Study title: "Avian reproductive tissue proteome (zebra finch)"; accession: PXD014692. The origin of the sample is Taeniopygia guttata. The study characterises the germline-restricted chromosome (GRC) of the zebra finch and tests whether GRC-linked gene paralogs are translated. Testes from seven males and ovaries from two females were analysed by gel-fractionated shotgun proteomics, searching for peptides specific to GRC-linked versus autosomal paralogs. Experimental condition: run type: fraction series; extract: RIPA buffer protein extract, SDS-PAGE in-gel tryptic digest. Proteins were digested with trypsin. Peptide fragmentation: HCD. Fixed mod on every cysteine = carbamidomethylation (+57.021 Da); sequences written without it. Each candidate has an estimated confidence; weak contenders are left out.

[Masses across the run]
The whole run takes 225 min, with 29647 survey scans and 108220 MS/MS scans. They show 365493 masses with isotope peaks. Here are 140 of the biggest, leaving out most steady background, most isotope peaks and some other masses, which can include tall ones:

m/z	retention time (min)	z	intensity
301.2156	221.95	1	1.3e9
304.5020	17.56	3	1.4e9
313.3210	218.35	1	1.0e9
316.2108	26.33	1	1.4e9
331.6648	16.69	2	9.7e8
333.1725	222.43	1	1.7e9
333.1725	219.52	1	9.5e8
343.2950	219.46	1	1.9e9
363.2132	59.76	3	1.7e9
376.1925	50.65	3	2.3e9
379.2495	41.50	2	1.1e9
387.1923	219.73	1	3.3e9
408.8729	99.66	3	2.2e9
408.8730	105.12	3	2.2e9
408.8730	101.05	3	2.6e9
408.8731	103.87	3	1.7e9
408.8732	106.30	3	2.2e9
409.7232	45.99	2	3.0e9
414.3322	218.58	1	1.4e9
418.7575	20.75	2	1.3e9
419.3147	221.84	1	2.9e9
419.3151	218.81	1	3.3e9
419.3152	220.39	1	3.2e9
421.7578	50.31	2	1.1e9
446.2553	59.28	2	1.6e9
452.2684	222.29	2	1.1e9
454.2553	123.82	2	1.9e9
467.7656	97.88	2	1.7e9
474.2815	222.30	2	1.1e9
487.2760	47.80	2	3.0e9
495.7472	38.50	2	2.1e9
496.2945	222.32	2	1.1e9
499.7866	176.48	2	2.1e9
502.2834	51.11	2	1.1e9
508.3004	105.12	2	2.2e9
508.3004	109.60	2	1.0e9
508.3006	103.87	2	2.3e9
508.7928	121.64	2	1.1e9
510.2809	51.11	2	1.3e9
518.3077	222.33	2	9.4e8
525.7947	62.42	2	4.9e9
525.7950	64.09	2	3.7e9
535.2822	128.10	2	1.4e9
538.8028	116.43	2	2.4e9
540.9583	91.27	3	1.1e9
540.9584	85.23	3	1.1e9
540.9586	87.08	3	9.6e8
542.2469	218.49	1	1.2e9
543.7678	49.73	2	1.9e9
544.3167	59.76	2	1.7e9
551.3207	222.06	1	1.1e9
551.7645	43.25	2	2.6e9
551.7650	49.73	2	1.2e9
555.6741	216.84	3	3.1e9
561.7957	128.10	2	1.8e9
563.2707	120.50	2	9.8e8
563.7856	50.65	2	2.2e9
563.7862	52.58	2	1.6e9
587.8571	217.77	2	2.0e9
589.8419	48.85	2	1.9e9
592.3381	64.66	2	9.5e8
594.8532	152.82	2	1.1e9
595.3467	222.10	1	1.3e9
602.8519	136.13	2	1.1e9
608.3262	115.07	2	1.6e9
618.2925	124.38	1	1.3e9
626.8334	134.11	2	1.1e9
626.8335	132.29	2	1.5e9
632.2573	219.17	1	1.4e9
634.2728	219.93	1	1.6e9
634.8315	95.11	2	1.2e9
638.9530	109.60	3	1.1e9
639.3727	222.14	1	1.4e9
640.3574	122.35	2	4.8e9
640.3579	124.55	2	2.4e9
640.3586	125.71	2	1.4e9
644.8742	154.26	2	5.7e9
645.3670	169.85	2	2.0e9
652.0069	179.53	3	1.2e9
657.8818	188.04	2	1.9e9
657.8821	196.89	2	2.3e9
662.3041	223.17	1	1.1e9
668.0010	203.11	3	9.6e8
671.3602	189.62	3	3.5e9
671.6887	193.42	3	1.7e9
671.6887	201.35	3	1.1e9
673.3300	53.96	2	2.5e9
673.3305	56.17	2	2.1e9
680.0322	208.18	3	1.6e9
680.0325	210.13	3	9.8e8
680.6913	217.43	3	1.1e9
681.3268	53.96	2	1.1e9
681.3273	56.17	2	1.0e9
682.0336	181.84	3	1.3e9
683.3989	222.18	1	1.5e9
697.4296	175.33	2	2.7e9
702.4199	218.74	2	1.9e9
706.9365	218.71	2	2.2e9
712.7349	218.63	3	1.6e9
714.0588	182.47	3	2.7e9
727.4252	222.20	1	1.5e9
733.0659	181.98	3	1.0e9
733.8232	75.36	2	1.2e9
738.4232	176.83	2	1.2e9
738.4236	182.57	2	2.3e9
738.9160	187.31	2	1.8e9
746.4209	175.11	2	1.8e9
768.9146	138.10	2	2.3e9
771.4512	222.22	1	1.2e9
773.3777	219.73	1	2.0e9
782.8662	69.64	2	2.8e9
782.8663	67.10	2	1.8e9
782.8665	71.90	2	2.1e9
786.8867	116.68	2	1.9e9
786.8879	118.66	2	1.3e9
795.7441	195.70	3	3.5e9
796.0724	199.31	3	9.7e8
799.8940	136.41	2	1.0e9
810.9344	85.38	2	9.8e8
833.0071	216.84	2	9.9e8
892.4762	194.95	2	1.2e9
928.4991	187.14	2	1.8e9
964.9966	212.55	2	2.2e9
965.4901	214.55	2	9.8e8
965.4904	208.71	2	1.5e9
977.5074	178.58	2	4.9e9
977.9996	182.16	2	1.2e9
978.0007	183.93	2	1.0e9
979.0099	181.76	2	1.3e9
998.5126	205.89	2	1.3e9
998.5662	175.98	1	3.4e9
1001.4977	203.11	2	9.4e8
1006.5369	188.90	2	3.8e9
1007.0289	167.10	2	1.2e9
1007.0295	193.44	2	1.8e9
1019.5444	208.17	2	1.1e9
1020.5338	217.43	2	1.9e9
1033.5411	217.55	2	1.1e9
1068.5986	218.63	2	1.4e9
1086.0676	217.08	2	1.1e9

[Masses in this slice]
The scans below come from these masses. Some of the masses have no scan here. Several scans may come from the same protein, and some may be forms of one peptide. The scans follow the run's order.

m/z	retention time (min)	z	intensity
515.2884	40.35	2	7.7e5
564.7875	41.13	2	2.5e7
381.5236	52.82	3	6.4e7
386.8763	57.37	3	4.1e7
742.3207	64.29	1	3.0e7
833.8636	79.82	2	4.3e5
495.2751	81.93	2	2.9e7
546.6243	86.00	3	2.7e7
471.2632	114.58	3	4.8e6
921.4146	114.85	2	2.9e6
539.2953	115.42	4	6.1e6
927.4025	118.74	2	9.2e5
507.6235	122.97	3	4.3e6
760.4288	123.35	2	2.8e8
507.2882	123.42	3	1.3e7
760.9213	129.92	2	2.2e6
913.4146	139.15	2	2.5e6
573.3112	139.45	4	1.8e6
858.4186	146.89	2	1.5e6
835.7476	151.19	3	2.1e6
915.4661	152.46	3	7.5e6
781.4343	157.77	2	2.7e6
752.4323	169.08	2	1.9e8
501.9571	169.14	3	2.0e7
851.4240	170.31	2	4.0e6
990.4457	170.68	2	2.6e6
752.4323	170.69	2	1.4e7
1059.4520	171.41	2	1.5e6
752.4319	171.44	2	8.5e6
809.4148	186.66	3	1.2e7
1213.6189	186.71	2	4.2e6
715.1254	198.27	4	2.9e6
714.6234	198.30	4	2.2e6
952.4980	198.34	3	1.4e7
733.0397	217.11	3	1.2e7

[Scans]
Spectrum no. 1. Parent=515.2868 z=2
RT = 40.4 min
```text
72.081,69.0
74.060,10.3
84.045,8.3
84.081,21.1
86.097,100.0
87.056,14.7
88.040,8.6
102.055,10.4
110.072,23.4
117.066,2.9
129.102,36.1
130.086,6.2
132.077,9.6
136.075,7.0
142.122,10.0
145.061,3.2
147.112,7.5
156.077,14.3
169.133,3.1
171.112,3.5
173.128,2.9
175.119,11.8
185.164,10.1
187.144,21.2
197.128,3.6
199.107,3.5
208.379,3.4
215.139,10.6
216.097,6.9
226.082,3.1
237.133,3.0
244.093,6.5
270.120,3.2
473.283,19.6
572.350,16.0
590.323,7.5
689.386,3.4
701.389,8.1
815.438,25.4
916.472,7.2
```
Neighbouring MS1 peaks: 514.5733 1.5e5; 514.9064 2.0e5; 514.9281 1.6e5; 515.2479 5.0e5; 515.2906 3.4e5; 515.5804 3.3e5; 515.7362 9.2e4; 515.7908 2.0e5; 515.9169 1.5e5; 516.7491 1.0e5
Rank 1: LTNEVAQVR, almost certain, 99%
Protein: Integrin subunit alpha 6 (ITGA6, A0A674GQF7)
Ion assignments:
imm. V: 72.081
imm. T: 74.060
imm. E-H2O: 84.045
imm. L/I: 86.097
imm. N: 87.056
imm. E: 102.055
internal-VA: 171.112
y1: 175.119
a2: 187.144
b2-H2O: 197.128
b2: 215.139
internal-TN: 216.097
internal-NE-H2O: 226.082
internal-NE: 244.093
y4: 473.283
y5: 572.350
y6: 701.389
y7: 815.438
y8: 916.472

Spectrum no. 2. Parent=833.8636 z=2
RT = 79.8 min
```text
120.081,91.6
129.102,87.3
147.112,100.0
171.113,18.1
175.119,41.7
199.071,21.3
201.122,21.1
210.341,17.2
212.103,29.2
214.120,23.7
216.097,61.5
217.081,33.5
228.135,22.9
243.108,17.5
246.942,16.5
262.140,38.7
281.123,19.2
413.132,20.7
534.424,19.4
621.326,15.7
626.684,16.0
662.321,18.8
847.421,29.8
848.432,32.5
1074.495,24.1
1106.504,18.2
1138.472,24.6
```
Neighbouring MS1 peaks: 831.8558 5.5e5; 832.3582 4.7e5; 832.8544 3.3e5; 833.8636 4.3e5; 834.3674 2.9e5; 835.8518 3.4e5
Rank 1: no reliable match

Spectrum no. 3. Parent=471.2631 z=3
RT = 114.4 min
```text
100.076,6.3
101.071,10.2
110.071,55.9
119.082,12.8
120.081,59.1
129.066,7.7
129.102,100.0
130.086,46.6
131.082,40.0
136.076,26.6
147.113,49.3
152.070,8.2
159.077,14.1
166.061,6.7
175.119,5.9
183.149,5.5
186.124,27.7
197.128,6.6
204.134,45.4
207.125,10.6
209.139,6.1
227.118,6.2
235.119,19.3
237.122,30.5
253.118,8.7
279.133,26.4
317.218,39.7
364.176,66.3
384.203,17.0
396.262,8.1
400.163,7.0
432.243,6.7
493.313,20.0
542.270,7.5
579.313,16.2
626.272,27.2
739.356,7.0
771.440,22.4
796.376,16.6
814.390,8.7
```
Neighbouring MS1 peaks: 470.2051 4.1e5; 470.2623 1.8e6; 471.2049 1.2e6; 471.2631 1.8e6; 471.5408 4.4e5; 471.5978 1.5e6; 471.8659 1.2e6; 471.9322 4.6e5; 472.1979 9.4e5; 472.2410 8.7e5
Rank 1: SAFVHVPPLGKPY, more likely than not, 65%
Protein: Pyroglutamyl-peptidase I (PGPEP1, A0A674HA96), if the peptide is right
Ion assignments:
imm. H: 110.071
imm. F: 120.081
a2: 131.082
imm. Y: 136.076
b2: 159.077
y2: 279.133
internal-FVH: 384.203
internal-PLGK: 396.262
internal-PPLGK: 493.313
b5: 542.270
y7: 771.440

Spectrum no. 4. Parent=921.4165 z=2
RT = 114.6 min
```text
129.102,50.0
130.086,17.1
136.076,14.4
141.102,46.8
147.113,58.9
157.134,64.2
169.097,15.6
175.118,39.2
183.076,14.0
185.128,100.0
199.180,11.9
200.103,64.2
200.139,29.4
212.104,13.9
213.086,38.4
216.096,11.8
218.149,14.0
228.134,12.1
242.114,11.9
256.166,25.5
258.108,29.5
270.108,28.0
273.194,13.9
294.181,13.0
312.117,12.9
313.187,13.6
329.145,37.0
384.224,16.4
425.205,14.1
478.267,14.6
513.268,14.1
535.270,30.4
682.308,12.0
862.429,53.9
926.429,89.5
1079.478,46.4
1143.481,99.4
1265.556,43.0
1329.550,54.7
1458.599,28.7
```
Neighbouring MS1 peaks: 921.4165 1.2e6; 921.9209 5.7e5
Rank 1: ALAQEWGCPFM(+15.99)ETSAK, almost certain, 99%
Protein: small monomeric GTPase (RAP2C, A0A674GAF0)
Ion assignments:
y1-H2O: 129.102
y1-NH3: 130.086
y1: 147.113
a2: 157.134
b2: 185.128
internal-AQ: 200.103
y2-H2O: 200.139
y2: 218.149
b3: 256.166
internal-QE: 258.108
internal-LAQ: 313.187
internal-AQE: 329.145
b4: 384.224
b5: 513.268
y5: 535.270
y6: 682.308
y8-CH4SO: 862.429
y8: 926.429
y10-CH4SO: 1079.478
y10: 1143.481
y11-CH4SO: 1265.556
y11: 1329.550
y12: 1458.599

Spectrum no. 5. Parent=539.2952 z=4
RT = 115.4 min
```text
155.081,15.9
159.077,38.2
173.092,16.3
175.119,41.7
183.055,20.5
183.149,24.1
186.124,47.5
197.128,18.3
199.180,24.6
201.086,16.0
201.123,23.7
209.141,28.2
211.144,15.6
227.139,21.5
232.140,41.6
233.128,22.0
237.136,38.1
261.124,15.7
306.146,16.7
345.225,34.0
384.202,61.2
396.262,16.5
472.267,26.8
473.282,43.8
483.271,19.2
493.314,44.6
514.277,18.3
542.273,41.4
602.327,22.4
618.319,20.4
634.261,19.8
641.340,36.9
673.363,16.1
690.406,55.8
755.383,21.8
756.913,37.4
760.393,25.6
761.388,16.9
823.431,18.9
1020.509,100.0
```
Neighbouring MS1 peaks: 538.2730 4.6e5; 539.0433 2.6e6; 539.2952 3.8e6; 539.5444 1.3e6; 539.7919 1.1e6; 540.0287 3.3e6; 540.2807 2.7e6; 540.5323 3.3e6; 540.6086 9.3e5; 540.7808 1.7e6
Rank 1: SAFVHVPPLGKPYSAEQLGR selected as M+1, almost certain, 99%
Protein: Pyroglutamyl-peptidase I (PGPEP1, A0A674HA96)
Ion assignments:
b2: 159.077
internal-AE-CO: 173.092
y1: 175.119
internal-PL-CO: 183.149
internal-GK: 186.124
internal-VP: 197.128
internal-AE: 201.086
internal-VH-CO: 209.141
internal-PL: 211.144
y2: 232.140
internal-PY-CO: 233.128
internal-VH: 237.136
internal-PY: 261.124
b3: 306.146
y3: 345.225
internal-FVH: 384.202
internal-PLGK: 396.262
y4: 473.282
internal-FVHV: 483.271
internal-PPLGK: 493.314
a5: 514.277
b5: 542.273
y5: 602.327
b6: 641.340
y6: 673.363
y14²⁺: 756.913
y7: 760.393
y9: 1020.509

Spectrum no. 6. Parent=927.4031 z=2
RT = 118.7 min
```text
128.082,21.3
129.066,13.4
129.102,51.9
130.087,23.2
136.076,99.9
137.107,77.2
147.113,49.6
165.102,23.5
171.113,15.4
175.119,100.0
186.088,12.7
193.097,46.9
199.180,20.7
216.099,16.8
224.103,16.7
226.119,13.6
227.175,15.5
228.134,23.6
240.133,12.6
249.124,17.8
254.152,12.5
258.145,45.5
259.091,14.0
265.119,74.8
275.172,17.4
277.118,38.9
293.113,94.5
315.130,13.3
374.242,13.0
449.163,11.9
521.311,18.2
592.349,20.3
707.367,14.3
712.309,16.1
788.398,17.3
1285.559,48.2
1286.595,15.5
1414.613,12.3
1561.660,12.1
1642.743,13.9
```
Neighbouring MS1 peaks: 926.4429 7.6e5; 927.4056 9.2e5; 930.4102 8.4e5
Rank 1: YEFEGDENYDAFVQK, highly likely, 90%
Protein: Fatty acid binding protein 6 (FABP6, H0YPK0)
Ion assignments:
y1-H2O: 129.102
y1-NH3: 130.087
imm. Y: 136.076
y1: 147.113
internal-VQ: 228.134
internal-EF-CO: 249.124
y2-NH3: 258.145
a2: 265.119
y2: 275.172
internal-EF: 277.118
b2: 293.113
y3: 374.242
internal-FEGD: 449.163
y4: 521.311
y5: 592.349
y6: 707.367
y11: 1285.559
y12: 1414.613
y13: 1561.660

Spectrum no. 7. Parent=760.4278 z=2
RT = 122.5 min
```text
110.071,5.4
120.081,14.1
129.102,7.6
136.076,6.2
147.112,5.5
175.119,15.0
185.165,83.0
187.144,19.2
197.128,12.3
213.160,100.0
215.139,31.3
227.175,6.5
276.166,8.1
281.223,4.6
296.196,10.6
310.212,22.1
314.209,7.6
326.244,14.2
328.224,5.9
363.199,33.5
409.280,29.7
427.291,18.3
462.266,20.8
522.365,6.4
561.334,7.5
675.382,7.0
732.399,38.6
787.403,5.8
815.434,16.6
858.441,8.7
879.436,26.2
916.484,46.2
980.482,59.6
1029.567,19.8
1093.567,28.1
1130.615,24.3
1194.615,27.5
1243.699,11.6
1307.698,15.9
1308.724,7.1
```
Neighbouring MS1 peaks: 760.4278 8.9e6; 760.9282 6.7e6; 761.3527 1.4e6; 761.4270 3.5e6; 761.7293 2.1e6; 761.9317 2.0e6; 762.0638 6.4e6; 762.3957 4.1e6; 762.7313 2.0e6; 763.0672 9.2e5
Rank 1: LVLTLTM(+15.99)GNVVSTR, almost certain, 99%
Protein: Putative fatty acid-binding protein (B5FX90)
Ion assignments:
y1: 175.119
a2: 185.165
internal-LT-CO: 187.144
internal-LT-H2O: 197.128
b2: 213.160
internal-LT: 215.139
y2: 276.166
internal-VLT-H2O: 296.196
internal-LTL-H2O: 310.212
internal-VLT: 314.209
b3: 326.244
internal-LTL: 328.224
y3: 363.199
b4-H2O: 409.280
b4: 427.291
y4: 462.266
b5-H2O: 522.365
y5: 561.334
y6: 675.382
y7: 732.399
y8-CH4SO: 815.434
y8: 879.436
y9-CH4SO: 916.484
y9: 980.482
y10-CH4SO: 1029.567
y10: 1093.567
y11-CH4SO: 1130.615
y11: 1194.615
y12-CH4SO: 1243.699
y12: 1307.698

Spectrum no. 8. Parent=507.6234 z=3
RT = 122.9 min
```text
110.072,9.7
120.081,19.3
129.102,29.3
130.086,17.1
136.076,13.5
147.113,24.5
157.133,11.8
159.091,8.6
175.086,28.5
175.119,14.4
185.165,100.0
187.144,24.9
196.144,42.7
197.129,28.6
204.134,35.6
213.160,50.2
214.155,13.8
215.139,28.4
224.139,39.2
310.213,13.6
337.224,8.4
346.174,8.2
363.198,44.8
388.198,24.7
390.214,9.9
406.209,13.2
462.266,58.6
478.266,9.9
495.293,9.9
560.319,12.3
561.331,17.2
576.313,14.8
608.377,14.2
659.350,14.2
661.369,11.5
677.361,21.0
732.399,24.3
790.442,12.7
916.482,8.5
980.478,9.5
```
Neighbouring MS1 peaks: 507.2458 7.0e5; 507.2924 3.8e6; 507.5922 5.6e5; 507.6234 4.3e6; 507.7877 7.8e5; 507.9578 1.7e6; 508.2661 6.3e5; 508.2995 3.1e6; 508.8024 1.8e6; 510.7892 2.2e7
Rank 1: LVLTLTM(+15.99)GNVVSTR selected as M+1, almost certain, 99%
Protein: Putative fatty acid-binding protein (B5FX90)
Ion assignments:
y1: 175.119
a2: 185.165
b2: 213.160
y3-NH3: 346.174
y3: 363.198
y4: 462.266
y5: 561.331
y7: 732.399
y9-CH4SO: 916.482
y9: 980.478

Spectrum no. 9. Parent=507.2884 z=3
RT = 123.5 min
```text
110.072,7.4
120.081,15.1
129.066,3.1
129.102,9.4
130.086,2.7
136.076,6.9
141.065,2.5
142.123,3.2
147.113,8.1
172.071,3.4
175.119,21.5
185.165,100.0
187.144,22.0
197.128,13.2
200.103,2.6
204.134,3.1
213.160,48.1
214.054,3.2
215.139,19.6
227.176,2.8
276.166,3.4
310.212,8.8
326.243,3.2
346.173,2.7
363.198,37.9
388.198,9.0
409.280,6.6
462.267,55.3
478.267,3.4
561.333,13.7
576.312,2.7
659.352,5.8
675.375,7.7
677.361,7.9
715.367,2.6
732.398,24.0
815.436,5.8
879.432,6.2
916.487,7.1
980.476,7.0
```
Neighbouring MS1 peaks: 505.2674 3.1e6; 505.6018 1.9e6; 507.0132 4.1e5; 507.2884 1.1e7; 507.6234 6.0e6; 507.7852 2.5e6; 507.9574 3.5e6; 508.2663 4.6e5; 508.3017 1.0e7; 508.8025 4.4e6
Same neutral mass as scan 7, at another charge. Shared peaks include that scan's y2, y3, y4, y5, y6, y7, y8 and y9.
Rank 1: LVLTLTM(+15.99)GNVVSTR, almost certain, 99%
Protein: Putative fatty acid-binding protein (B5FX90)
Ion assignments:
internal-GN: 172.071
y1: 175.119
a2: 185.165
internal-LT-CO: 187.144
internal-LT-H2O: 197.128
b2: 213.160
internal-LT: 215.139
y2: 276.166
b3: 326.243
y3-NH3: 346.173
y3: 363.198
b4-H2O: 409.280
y4: 462.267
y5: 561.333
y6: 675.375
y7-NH3: 715.367
y7: 732.398
y8-CH4SO: 815.436
y8: 879.432
y9-CH4SO: 916.487
y9: 980.476

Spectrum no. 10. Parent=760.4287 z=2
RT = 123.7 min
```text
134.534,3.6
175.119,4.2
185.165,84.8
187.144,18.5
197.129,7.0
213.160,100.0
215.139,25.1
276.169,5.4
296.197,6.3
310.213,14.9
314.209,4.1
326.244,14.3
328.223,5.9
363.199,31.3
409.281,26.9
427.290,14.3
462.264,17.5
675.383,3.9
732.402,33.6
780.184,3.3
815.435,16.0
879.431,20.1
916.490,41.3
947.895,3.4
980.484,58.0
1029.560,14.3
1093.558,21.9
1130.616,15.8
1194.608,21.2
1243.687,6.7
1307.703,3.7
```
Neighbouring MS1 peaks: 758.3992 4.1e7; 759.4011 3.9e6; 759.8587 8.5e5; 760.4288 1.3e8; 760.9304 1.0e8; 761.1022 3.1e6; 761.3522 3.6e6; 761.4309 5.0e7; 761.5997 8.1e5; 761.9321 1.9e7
The same neutral mass as scan 9, in a different charge state and at about the same time. Recurring here: scan 9's y1, y2, y3, y4, y6, y7, y8 and y9.
Rank 1: LVLTLTM(+15.99)GNVVSTR, almost certain, 99%
Protein: Putative fatty acid-binding protein (B5FX90)
Ion assignments:
y1: 175.119
a2: 185.165
internal-LT-CO: 187.144
internal-LT-H2O: 197.129
b2: 213.160
internal-LT: 215.139
y2: 276.169
internal-VLT-H2O: 296.197
internal-LTL-H2O: 310.213
internal-VLT: 314.209
b3: 326.244
internal-LTL: 328.223
y3: 363.199
b4-H2O: 409.281
b4: 427.290
y4: 462.264
y6: 675.383
y7: 732.402
y8-CH4SO: 815.435
y8: 879.431
y9-CH4SO: 916.490
y9: 980.484
y10: 1093.558
y11-CH4SO: 1130.616
y11: 1194.608
y12: 1307.703

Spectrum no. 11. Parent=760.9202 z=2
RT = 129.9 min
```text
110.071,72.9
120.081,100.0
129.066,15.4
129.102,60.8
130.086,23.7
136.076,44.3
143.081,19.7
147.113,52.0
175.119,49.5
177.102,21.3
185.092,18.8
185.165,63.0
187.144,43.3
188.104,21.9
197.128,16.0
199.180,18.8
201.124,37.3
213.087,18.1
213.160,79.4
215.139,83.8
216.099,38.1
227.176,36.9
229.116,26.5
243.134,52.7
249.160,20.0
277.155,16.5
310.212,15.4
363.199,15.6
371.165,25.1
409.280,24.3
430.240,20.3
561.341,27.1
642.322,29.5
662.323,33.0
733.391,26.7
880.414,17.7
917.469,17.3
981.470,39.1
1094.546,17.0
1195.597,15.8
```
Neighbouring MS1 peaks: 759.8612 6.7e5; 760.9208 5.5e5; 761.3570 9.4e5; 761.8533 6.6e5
Against scan 9, this peptide measures about 0.98 Da heavier. Recurring here: that scan's b2, y1, y3 and y5. Shifted by that mass: scan 9's y7 to 733.391, y8 to 880.414, y9 to 981.470.
Rank 1: LVLTLTM(+15.99)GN(+0.98)VVSTR, almost certain, 98%
Protein: Putative fatty acid-binding protein (B5FX90)
Ion assignments:
y1: 175.119
a2: 185.165
b2: 213.160
y3: 363.199
b4-H2O: 409.280
y5: 561.341
y7: 733.391
y8: 880.414
y9-CH4SO: 917.469
y9: 981.470
y10: 1094.546
y11: 1195.597

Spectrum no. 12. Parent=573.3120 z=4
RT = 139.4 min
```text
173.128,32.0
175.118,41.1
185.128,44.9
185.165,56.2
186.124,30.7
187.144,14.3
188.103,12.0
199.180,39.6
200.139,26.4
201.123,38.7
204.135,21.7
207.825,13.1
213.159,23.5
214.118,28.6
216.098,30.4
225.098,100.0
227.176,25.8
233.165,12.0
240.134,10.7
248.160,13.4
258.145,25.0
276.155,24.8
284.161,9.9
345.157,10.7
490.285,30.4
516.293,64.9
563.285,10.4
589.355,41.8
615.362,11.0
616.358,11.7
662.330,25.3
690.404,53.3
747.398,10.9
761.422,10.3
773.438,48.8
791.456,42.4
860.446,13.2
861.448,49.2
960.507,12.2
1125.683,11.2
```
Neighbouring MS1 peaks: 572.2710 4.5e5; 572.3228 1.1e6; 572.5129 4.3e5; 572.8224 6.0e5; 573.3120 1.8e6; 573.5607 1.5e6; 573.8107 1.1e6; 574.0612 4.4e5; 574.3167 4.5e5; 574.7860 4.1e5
Rank 1: HSPQLVVHVGVSGMATTVTLEK, highly likely, 90%
Protein: Pyroglutamyl-peptidase I (PGPEP1, A0A674HA96)
Ion assignments:
b2: 225.098
y2-H2O: 258.145
y2: 276.155
y4: 490.285
b5: 563.285
y5: 589.355
y6: 690.404
b7: 761.422
y7-H2O: 773.438
y7: 791.456

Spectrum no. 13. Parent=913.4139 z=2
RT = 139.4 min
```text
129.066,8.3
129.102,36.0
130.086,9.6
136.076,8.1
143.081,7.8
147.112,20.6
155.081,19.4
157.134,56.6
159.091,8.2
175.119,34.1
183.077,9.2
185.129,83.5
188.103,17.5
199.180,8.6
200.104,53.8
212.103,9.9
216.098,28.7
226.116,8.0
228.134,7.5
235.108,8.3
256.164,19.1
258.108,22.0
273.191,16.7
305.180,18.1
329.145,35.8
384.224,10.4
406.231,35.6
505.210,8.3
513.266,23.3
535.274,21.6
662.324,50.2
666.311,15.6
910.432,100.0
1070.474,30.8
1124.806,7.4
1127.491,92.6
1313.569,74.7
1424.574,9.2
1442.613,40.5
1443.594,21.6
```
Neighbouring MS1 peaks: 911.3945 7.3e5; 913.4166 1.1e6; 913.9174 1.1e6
Relative to scan 4, the neutral mass is about 16.01 Da lighter. Recurring here: scan 4's b2, b3, b4, b5, y1 and y5. Shifted by that mass: that scan's y6 to 666.311, y8 to 910.432, y10 to 1127.491, y11 to 1313.569, y12 to 1442.613.
Rank 1: ALAQEWGCPFMETSAK, almost certain, 99%
Protein: small monomeric GTPase (RAP2C, A0A674GAF0)
Ion assignments:
y1-H2O: 129.102
y1-NH3: 130.086
y1: 147.112
a2: 157.134
imm. W: 159.091
b2: 185.129
internal-AQ: 200.104
b3: 256.164
internal-QE: 258.108
y3: 305.180
internal-AQE: 329.145
b4: 384.224
y4: 406.231
internal-PFME: 505.210
b5: 513.266
y5: 535.274
y6: 666.311
y8: 910.432
y9: 1070.474
y10: 1127.491
y11: 1313.569
y12-H2O: 1424.574
y12: 1442.613

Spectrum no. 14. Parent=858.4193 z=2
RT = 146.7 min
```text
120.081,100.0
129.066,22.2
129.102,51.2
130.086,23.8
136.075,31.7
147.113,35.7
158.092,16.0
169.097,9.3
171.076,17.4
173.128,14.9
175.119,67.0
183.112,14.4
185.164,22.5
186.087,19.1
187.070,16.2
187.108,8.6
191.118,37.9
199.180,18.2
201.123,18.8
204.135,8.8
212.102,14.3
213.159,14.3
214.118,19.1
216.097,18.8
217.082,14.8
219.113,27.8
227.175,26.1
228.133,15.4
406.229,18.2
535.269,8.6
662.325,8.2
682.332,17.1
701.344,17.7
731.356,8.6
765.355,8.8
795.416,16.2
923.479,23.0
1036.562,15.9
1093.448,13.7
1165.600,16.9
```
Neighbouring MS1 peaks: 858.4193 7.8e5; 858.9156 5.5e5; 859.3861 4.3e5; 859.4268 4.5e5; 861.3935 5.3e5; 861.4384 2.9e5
Rank 1: FAGQM(+15.99)EIQLFETSAK, almost certain, 99%
Protein: Ras-related protein Rab-35 (RAB35, A0A674H1G9)
Ion assignments:
imm. F: 120.081
internal-AG: 129.066
y1-H2O: 129.102
y1-NH3: 130.086
y1: 147.113
internal-GQ-CO: 158.092
internal-GQ: 186.087
a2: 191.118
y2-NH3: 201.123
b2: 219.113
y4: 406.229
y5: 535.269
y6: 682.332
y7: 795.416
y8: 923.479
y9: 1036.562
y10: 1165.600

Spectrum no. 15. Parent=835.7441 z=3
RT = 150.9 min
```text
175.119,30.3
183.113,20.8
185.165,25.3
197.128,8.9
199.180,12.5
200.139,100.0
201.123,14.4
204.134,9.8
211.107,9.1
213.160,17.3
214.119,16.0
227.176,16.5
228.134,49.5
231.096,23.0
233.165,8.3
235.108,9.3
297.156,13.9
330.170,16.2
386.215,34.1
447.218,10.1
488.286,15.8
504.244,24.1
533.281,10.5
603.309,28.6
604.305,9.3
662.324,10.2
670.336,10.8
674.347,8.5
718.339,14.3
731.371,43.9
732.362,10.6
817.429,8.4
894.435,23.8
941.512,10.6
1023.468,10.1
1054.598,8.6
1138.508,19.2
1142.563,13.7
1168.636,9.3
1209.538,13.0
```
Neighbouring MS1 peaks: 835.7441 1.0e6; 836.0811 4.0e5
Rank 1: IVTEVVQN(+0.98)GNDFTWTQHFPGGR selected as M+2, about even, 40%; alternatively IVTEVVQNGNDFTWTQHFPGGR selected as M+3, less likely, 35%; alternatively IVTEVVQNGN(+0.98)DFTWTQHFPGGR selected as M+2, less likely, 10%
The 1 Da shift has two readings: isotope or deamidation.
Protein: Fatty acid binding protein 6 (FABP6, H0YPK0), if the peptide is right
Ion assignments under the best match:
y1: 175.119
a2: 185.165
b2: 213.160
y4: 386.215
y5: 533.281
y6: 670.336
b9: 941.512

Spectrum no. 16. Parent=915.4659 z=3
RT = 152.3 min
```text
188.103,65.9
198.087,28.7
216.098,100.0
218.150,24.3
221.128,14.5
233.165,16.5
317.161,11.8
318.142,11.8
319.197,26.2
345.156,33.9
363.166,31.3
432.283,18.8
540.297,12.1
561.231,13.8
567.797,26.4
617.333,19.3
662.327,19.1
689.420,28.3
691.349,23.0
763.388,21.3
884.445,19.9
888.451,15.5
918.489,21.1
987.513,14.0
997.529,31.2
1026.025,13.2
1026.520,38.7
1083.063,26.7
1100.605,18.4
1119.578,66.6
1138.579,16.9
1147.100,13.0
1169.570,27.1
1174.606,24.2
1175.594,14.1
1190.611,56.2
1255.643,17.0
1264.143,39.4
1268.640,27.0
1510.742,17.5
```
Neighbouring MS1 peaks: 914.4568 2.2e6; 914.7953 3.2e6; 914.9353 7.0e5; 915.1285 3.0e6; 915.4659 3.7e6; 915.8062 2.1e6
Rank 1: LGLRDDVDLHVYEVPVEYQTVQR selected as M+1, highly likely, 85%
Protein: Pyroglutamyl-peptidase I (PGPEP1, A0A674HA96)
Ion assignments:
b10²⁺: 567.797
b11²⁺: 617.333
b13²⁺: 763.388
b8: 884.445
b9: 997.529
y9: 1119.578
y12: 1510.742

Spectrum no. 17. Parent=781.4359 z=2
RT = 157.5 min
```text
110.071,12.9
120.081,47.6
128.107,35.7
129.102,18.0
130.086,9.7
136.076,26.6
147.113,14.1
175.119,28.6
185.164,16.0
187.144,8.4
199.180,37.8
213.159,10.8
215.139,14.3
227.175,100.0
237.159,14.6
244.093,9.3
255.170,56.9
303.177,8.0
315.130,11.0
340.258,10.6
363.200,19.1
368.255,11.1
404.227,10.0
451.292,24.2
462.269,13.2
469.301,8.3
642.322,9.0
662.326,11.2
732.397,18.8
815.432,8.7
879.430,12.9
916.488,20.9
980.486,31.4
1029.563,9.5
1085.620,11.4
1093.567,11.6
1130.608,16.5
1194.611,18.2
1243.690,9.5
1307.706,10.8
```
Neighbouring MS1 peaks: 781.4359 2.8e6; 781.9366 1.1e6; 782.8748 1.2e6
Relative to scan 9, the neutral mass is about 42.01 Da heavier. Shared peaks include that scan's y1, y3, y4, y7, y8 and y9. Moved by the same mass: scan 9's b2 to 255.170, b3 to 368.255.
Rank 1: (+42.01)-LVLTLTM(+15.99)GNVVSTR, more likely than not, 75%
Protein: Putative fatty acid-binding protein (B5FX90), if the peptide is right
Ion assignments:
a1: 128.107
y1: 175.119
internal-VL-CO: 185.164
internal-LT-CO: 187.144
internal-VL: 213.159
internal-LT: 215.139
a2: 227.175
b2-H2O: 237.159
b2: 255.170
a3: 340.258
y3: 363.200
b3: 368.255
b4-H2O: 451.292
y4: 462.269
b4: 469.301
y7: 732.397
y8-CH4SO: 815.432
y8: 879.430
y9-CH4SO: 916.488
y9: 980.486
y10-CH4SO: 1029.563
y10: 1093.567
y11: 1194.611
y12: 1307.706

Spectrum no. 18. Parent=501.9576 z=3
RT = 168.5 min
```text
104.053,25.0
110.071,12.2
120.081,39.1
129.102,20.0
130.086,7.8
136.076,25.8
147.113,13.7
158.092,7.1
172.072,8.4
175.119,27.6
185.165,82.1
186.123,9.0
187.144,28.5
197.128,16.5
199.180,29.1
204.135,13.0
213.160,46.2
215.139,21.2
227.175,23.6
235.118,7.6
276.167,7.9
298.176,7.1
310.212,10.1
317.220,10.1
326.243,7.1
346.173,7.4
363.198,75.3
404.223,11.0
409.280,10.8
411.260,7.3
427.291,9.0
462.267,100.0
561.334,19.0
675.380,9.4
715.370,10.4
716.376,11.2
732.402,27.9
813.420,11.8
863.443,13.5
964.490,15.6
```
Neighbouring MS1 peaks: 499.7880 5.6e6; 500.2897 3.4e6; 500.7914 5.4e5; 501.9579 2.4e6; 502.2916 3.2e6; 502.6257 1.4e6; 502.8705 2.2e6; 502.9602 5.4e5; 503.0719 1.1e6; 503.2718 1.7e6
Against scan 7, the neutral mass is about 15.99 Da lighter. The peaks in common include that scan's b4, y1, y2, y3, y4, y5, y6 and y7. Moved by the same mass: that scan's y8 to 863.443, y9 to 964.490.
Rank 1: LVLTLTMGNVVSTR, almost certain, 99%
Protein: Putative fatty acid-binding protein (B5FX90)
Ion assignments:
imm. M: 104.053
y1-NH3: 158.092
internal-GN: 172.072
y1: 175.119
a2: 185.165
internal-LT-CO: 187.144
internal-LT-H2O: 197.128
b2: 213.160
internal-LT: 215.139
y2: 276.167
b3: 326.243
y3-NH3: 346.173
y3: 363.198
b4-H2O: 409.280
b4: 427.291
y4: 462.267
y5: 561.334
y6: 675.380
y7-NH3: 715.370
y7: 732.402
y8: 863.443
y9: 964.490

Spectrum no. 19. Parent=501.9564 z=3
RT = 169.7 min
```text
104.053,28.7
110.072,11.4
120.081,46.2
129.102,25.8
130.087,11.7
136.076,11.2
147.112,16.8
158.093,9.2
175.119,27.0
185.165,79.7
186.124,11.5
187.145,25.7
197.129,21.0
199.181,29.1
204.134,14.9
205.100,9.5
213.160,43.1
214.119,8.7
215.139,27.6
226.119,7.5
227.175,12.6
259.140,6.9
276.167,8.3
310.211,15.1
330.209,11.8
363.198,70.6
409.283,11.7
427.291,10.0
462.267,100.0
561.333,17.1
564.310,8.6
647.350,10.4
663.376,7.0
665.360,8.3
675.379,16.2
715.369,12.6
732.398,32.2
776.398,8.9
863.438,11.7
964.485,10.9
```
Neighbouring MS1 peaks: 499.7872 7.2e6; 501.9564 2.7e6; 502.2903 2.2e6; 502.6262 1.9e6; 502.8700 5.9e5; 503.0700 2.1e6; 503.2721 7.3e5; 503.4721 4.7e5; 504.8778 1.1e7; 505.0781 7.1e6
The same precursor as scan 18. Shared peaks include scan 18's y2, y3, y4, y5, y6, y7, y8 and y9.
Rank 1: LVLTLTMGNVVSTR, almost certain, 99%
Protein: Putative fatty acid-binding protein (B5FX90)
Ion assignments:
imm. M: 104.053
y1-NH3: 158.093
y1: 175.119
a2: 185.165
internal-NV-CO: 186.124
internal-LT-CO: 187.145
internal-LT-H2O: 197.129
b2: 213.160
internal-NV: 214.119
internal-LT: 215.139
y2-NH3: 259.140
y2: 276.167
y3: 363.198
b4-H2O: 409.283
b4: 427.291
y4: 462.267
y5: 561.333
y6: 675.379
y7-NH3: 715.369
y7: 732.398
y8: 863.438
y9: 964.485

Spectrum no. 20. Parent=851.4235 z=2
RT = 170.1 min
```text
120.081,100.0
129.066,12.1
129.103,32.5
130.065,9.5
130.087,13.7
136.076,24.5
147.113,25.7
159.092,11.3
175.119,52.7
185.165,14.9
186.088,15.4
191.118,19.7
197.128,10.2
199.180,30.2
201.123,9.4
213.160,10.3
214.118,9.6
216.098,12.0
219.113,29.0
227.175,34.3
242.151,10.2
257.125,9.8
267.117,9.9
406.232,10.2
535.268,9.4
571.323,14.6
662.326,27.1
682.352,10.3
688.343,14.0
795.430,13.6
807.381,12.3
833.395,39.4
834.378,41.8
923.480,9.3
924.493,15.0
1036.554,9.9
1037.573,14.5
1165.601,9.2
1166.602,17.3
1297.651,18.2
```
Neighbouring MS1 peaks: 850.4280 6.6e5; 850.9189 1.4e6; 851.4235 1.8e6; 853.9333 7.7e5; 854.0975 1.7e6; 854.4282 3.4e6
Rank 1: FAGQMEIQLFETSAK selected as M+2, almost certain, 98%
Protein: Ras-related protein Rab-35 (RAB35, A0A674H1G9)
Ion assignments:
imm. F: 120.081
y1-H2O: 129.103
y1-NH3: 130.087
y1: 147.113
a2: 191.118
y2-NH3: 201.123
b2: 219.113
internal-AGQ: 257.125
y4: 406.232
y5: 535.268
y6: 682.352
y7: 795.430
y8: 923.480
y9: 1036.554
y10: 1165.601
y10 iso1: 1166.602

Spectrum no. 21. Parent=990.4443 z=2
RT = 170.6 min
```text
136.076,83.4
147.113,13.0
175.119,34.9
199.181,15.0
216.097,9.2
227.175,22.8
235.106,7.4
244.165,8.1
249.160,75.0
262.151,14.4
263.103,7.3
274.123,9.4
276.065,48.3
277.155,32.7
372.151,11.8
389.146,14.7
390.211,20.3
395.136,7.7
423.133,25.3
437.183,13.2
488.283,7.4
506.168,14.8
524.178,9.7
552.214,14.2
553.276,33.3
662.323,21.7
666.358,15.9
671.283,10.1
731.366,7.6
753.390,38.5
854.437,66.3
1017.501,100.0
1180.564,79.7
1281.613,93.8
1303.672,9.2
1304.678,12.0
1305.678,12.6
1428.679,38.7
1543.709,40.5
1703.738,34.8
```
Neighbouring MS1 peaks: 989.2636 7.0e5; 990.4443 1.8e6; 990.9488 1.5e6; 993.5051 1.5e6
Rank 1: YLCDFTYYTSLYQSR, almost certain, 99%
Protein: Pyroglutamyl-peptidase I (PGPEP1, A0A674HA96)
Ion assignments:
imm. Y: 136.076
y1: 175.119
internal-QS: 216.097
internal-DF-CO: 235.106
a2: 249.160
y2: 262.151
internal-DF: 263.103
internal-LC: 274.123
internal-CD: 276.065
b2: 277.155
internal-LCD: 389.146
y3: 390.211
internal-CDF: 423.133
b3: 437.183
internal-CDFT: 524.178
b4: 552.214
y4: 553.276
y5: 666.358
y6: 753.390
y7: 854.437
y8: 1017.501
y9: 1180.564
y10: 1281.613
y11: 1428.679
y12: 1543.709
y13: 1703.738

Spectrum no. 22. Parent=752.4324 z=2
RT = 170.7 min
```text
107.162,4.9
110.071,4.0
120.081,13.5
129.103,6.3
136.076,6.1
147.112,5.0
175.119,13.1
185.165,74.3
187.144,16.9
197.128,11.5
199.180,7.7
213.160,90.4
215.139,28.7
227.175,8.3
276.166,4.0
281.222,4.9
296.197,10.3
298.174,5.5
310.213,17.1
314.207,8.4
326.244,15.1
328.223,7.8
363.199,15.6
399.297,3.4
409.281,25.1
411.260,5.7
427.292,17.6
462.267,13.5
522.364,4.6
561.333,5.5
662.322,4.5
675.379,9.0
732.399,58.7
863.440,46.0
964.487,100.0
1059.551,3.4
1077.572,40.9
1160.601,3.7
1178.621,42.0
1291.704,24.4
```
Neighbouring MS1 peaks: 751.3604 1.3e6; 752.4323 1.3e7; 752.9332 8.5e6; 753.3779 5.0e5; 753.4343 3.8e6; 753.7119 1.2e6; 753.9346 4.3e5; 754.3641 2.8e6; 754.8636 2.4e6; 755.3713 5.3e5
The same neutral mass as scan 18, in a different charge state, but 2 min later. The peaks in common include that scan's y2, y3, y4, y5, y6, y7, y8 and y9.
Rank 1: LVLTLTMGNVVSTR, almost certain, 99%
Protein: Putative fatty acid-binding protein (B5FX90)
Ion assignments:
y1: 175.119
a2: 185.165
internal-LT-CO: 187.144
internal-LT-H2O: 197.128
b2: 213.160
internal-LT: 215.139
y2: 276.166
internal-VLT-H2O: 296.197
internal-LTL-H2O: 310.213
internal-VLT: 314.207
b3: 326.244
internal-LTL: 328.223
y3: 363.199
a4: 399.297
b4-H2O: 409.281
b4: 427.292
y4: 462.267
b5-H2O: 522.364
y5: 561.333
y6: 675.379
y7: 732.399
y8: 863.440
y9: 964.487
y10: 1077.572
y11-H2O: 1160.601
y11: 1178.621
y12: 1291.704

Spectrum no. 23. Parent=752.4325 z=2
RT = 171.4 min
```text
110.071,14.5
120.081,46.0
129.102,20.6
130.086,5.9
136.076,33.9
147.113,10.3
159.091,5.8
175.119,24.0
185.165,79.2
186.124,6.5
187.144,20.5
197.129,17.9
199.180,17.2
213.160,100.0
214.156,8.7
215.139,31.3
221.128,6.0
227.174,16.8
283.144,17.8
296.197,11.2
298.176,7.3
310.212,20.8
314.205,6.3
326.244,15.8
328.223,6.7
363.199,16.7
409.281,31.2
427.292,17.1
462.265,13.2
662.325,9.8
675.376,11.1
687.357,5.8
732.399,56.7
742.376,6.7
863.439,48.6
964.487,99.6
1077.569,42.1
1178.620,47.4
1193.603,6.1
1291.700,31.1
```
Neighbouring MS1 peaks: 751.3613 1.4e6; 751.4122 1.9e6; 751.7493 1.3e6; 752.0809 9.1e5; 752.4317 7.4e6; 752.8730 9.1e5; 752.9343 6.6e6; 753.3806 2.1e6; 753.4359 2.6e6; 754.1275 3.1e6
Same precursor as scan 22. Recurring here: that scan's y4, y6, y7, y8, y9, y10, y11 and y12.
Rank 1: LVLTLTMGNVVSTR, almost certain, 99%
Protein: Putative fatty acid-binding protein (B5FX90)
Ion assignments:
y1: 175.119
a2: 185.165
internal-LT-CO: 187.144
internal-LT-H2O: 197.129
b2: 213.160
internal-LT: 215.139
internal-VLT-H2O: 296.197
internal-LTL-H2O: 310.212
internal-VLT: 314.205
b3: 326.244
internal-LTL: 328.223
y3: 363.199
b4-H2O: 409.281
b4: 427.292
y4: 462.265
y6: 675.376
y7: 732.399
y8: 863.439
y9: 964.487
y10: 1077.569
y11: 1178.620
y12: 1291.700

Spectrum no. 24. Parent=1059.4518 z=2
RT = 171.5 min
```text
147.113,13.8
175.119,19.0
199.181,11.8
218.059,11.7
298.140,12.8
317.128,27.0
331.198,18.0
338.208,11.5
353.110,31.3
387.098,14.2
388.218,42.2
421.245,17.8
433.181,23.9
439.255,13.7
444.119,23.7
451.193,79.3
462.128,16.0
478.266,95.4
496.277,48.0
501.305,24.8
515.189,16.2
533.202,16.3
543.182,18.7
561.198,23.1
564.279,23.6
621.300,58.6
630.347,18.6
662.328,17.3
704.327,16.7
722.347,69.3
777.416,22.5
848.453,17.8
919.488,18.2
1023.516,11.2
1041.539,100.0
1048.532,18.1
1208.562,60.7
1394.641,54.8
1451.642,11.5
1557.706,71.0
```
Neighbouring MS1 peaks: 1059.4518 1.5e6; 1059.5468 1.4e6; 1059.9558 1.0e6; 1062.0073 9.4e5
Rank 1: EDCGVYWCEAAFELGPSK, almost certain, 99%
Protein: Embigin (EMB, A0A674GWV1)
Ion assignments:
y1: 147.113
internal-CGV: 317.128
y3: 331.198
b3-H2O: 387.098
y4: 388.218
b4-H2O: 444.119
b4: 462.128
y5: 501.305
a5: 533.202
b5-H2O: 543.182
b5: 561.198
y6: 630.347
y7: 777.416
y8: 848.453
y9: 919.488
y10: 1048.532
y11: 1208.562
y12: 1394.641
y13: 1557.706

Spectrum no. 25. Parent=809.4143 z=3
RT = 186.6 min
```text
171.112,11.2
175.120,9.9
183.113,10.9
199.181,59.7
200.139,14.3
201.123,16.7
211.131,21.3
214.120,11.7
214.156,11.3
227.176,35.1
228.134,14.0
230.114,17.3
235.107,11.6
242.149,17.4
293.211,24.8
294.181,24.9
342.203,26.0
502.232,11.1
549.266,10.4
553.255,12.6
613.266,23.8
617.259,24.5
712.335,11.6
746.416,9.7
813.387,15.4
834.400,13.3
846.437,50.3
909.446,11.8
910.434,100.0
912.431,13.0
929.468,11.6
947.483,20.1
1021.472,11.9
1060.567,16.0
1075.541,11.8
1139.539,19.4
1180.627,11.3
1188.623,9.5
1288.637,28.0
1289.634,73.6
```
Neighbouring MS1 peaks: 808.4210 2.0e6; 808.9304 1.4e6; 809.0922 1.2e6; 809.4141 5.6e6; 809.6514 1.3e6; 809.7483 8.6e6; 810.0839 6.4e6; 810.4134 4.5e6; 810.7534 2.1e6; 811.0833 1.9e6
Rank 1: LLDFGSLSNLQVTQPTVGM(+15.99)N(+0.98)FK, almost certain, 98%
Protein: Small ribosomal subunit protein eS17 (RPS17, B5FYG2)
Ion assignments:
internal-SL-H2O: 183.113
a2: 199.181
internal-NL-CO: 200.139
internal-SL: 201.123
internal-LQ-CO: 214.156
b2: 227.176
internal-NL: 228.134
internal-TQ: 230.114
internal-LQ: 242.149
y2: 294.181
b3: 342.203
internal-PTVGM(+15.99): 502.232
y5-CH4SO: 549.266
y5: 613.266
internal-PTVGM(+15.99)N(+0.98): 617.259
y6: 712.335
b7: 746.416
y7: 813.387
y8-CH4SO: 846.437
y8: 910.434
b9-H2O: 929.468
b9: 947.483
y9-NH3: 1021.472
b10: 1060.567
y10-CH4SO: 1075.541
y10: 1139.539
b11: 1188.623

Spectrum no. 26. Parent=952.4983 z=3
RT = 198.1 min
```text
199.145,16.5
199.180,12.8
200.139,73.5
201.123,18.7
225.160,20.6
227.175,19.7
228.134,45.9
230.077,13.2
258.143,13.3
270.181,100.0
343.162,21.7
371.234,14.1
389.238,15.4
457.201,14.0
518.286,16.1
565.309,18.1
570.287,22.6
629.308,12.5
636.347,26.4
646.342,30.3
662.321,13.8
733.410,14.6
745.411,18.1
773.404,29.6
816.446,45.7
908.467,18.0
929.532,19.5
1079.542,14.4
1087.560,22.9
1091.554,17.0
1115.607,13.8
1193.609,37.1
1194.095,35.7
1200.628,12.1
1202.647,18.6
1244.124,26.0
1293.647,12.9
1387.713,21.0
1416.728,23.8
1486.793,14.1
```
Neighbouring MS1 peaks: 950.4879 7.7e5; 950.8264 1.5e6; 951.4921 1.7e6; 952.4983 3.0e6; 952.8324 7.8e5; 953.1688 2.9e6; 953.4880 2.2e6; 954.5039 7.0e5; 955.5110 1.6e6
Rank 1: AVVVTGFGPFGEHAVNASWIAVQELEK, almost certain, 99%
Protein: Pyroglutamyl-peptidase I (PGPEP1, A0A674HA96)
Ion assignments:
internal-VV: 199.145
internal-VQ-CO: 200.139
internal-VT: 201.123
internal-VQ: 228.134
y2-H2O: 258.143
b3: 270.181
y3-H2O: 371.234
y3: 389.238
y4: 518.286
y5-NH3: 629.308
y5: 646.342
y6: 745.411
y7: 816.446
y8: 929.532
y20²⁺: 1091.554
y9: 1115.607
y22²⁺: 1193.609
y10: 1202.647
y23²⁺: 1244.124
y24²⁺: 1293.647
y12: 1387.713
y13: 1486.793

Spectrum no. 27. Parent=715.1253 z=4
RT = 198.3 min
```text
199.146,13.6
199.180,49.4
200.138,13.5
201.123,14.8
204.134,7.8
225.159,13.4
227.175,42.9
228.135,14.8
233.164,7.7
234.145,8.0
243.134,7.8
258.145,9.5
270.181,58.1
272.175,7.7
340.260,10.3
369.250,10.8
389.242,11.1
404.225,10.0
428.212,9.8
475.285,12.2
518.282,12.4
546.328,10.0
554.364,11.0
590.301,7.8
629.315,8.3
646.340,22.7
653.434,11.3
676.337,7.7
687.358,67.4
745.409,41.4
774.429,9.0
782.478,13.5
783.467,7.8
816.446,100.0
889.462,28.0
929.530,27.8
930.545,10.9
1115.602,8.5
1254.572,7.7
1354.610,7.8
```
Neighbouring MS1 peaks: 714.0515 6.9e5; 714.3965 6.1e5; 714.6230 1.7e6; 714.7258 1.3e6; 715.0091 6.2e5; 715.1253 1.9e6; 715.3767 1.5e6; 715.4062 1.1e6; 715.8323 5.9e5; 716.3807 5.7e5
Rank 1: AVVVTGFGPFGEHAVNASWIAVQELEK selected as M+2, highly likely, 85%
Protein: Pyroglutamyl-peptidase I (PGPEP1, A0A674HA96)
Ion assignments:
internal-VV: 199.146
internal-VQ-CO: 200.138
internal-VT: 201.123
internal-VQ: 228.135
internal-EL: 243.134
y2-H2O: 258.145
b3: 270.181
b4: 369.250
y3: 389.242
internal-AVQE: 428.212
y4: 518.282
y5-NH3: 629.315
y5: 646.340
b14-H2O²⁺: 676.337
y6: 745.409
y7: 816.446
y8: 929.530
y9: 1115.602

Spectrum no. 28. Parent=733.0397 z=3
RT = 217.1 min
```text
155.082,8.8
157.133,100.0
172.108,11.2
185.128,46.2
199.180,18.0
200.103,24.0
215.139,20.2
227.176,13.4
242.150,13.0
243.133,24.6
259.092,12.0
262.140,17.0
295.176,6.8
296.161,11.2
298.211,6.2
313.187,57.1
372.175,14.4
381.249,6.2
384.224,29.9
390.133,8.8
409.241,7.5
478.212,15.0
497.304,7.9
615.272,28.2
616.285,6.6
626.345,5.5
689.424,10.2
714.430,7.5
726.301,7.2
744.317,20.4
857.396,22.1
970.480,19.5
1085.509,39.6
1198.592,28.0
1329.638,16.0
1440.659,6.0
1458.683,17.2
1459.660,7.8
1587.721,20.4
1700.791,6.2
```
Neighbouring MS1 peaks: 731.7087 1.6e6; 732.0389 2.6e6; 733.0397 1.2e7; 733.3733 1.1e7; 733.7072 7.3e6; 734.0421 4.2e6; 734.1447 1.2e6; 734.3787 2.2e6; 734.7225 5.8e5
Rank 1: ALQAIIEEMLDLLEHSEDK, almost certain, 99%
Protein: Pyroglutamyl-peptidase I (PGPEP1, A0A674HA96)
Ion assignments:
a2: 157.133
internal-QA-CO: 172.108
b2: 185.128
internal-II-CO: 199.180
internal-QA: 200.103
internal-IE-CO: 215.139
internal-II: 227.176
internal-LQ: 242.150
internal-IE: 243.133
internal-EE: 259.092
y2: 262.140
b3-H2O: 295.176
b3-NH3: 296.161
internal-AII: 298.211
b3: 313.187
internal-IEE: 372.175
b4: 384.224
internal-EEM: 390.133
y4: 478.212
b5: 497.304
y5: 615.272
y6-H2O: 726.301
y6: 744.317
y7: 857.396
y8: 970.480
y9: 1085.509
y10: 1198.592
y11: 1329.638
y12-H2O: 1440.659
y12: 1458.683
y13: 1587.721
y14: 1700.791

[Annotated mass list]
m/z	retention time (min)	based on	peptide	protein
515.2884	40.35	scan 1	LTNEVAQVR	ITGA6
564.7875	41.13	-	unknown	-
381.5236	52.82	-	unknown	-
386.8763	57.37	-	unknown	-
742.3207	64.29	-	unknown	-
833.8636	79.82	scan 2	unknown	-
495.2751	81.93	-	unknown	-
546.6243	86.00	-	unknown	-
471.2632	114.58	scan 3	SAFVHVPPLGKPY (uncertain)	PGPEP1, if the peptide is right
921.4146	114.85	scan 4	ALAQEWGCPFM(+15.99)ETSAK	RAP2C
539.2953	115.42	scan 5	SAFVHVPPLGKPYSAEQLGR selected as M+1	PGPEP1
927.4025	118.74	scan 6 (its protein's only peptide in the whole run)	YEFEGDENYDAFVQK	FABP6 (rests on one peptide)
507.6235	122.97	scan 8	LVLTLTM(+15.99)GNVVSTR selected as M+1	Putative fatty acid-binding protein (B5FX90)
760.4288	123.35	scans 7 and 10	LVLTLTM(+15.99)GNVVSTR	Putative fatty acid-binding protein (B5FX90)
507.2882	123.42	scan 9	LVLTLTM(+15.99)GNVVSTR	Putative fatty acid-binding protein (B5FX90)
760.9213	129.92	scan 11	LVLTLTM(+15.99)GN(+0.98)VVSTR	Putative fatty acid-binding protein (B5FX90)
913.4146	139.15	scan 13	ALAQEWGCPFMETSAK	RAP2C
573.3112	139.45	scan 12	HSPQLVVHVGVSGMATTVTLEK	PGPEP1
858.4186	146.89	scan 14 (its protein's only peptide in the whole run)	FAGQM(+15.99)EIQLFETSAK	RAB35 (rests on one peptide)
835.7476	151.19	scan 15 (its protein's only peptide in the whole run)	IVTEVVQN(+0.98)GNDFTWTQHFPGGR selected as M+2 (only a guess)	FABP6, if the peptide is right (rests on one peptide)
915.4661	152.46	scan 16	LGLRDDVDLHVYEVPVEYQTVQR selected as M+1	PGPEP1
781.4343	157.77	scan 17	(+42.01)-LVLTLTM(+15.99)GNVVSTR (uncertain)	Putative fatty acid-binding protein (B5FX90), if the peptide is right
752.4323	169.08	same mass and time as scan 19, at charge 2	LVLTLTMGNVVSTR	Putative fatty acid-binding protein (B5FX90)
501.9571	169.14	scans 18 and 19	LVLTLTMGNVVSTR	Putative fatty acid-binding protein (B5FX90)
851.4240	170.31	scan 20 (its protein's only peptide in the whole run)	FAGQMEIQLFETSAK selected as M+2	RAB35 (rests on one peptide)
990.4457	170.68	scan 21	YLCDFTYYTSLYQSR	PGPEP1
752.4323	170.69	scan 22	LVLTLTMGNVVSTR	Putative fatty acid-binding protein (B5FX90)
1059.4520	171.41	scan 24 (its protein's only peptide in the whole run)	EDCGVYWCEAAFELGPSK	EMB (rests on one peptide)
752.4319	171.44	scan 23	LVLTLTMGNVVSTR	Putative fatty acid-binding protein (B5FX90)
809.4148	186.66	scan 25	LLDFGSLSNLQVTQPTVGM(+15.99)N(+0.98)FK	RPS17
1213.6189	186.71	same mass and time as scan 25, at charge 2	LLDFGSLSNLQVTQPTVGM(+15.99)N(+0.98)FK	RPS17
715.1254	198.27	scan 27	AVVVTGFGPFGEHAVNASWIAVQELEK selected as M+2	PGPEP1
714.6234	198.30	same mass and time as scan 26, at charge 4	AVVVTGFGPFGEHAVNASWIAVQELEK	PGPEP1
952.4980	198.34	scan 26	AVVVTGFGPFGEHAVNASWIAVQELEK	PGPEP1
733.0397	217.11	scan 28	ALQAIIEEMLDLLEHSEDK	PGPEP1

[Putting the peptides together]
- Scans 5, 12, 16, 21, 26, 27 and 28: 6 peptides of Pyroglutamyl-peptidase I (PGPEP1, A0A674HA96). These scans cover residues 7-56, 65-86, 147-161 and 164-202 of its 209 residues. Scan 3 may belong here too.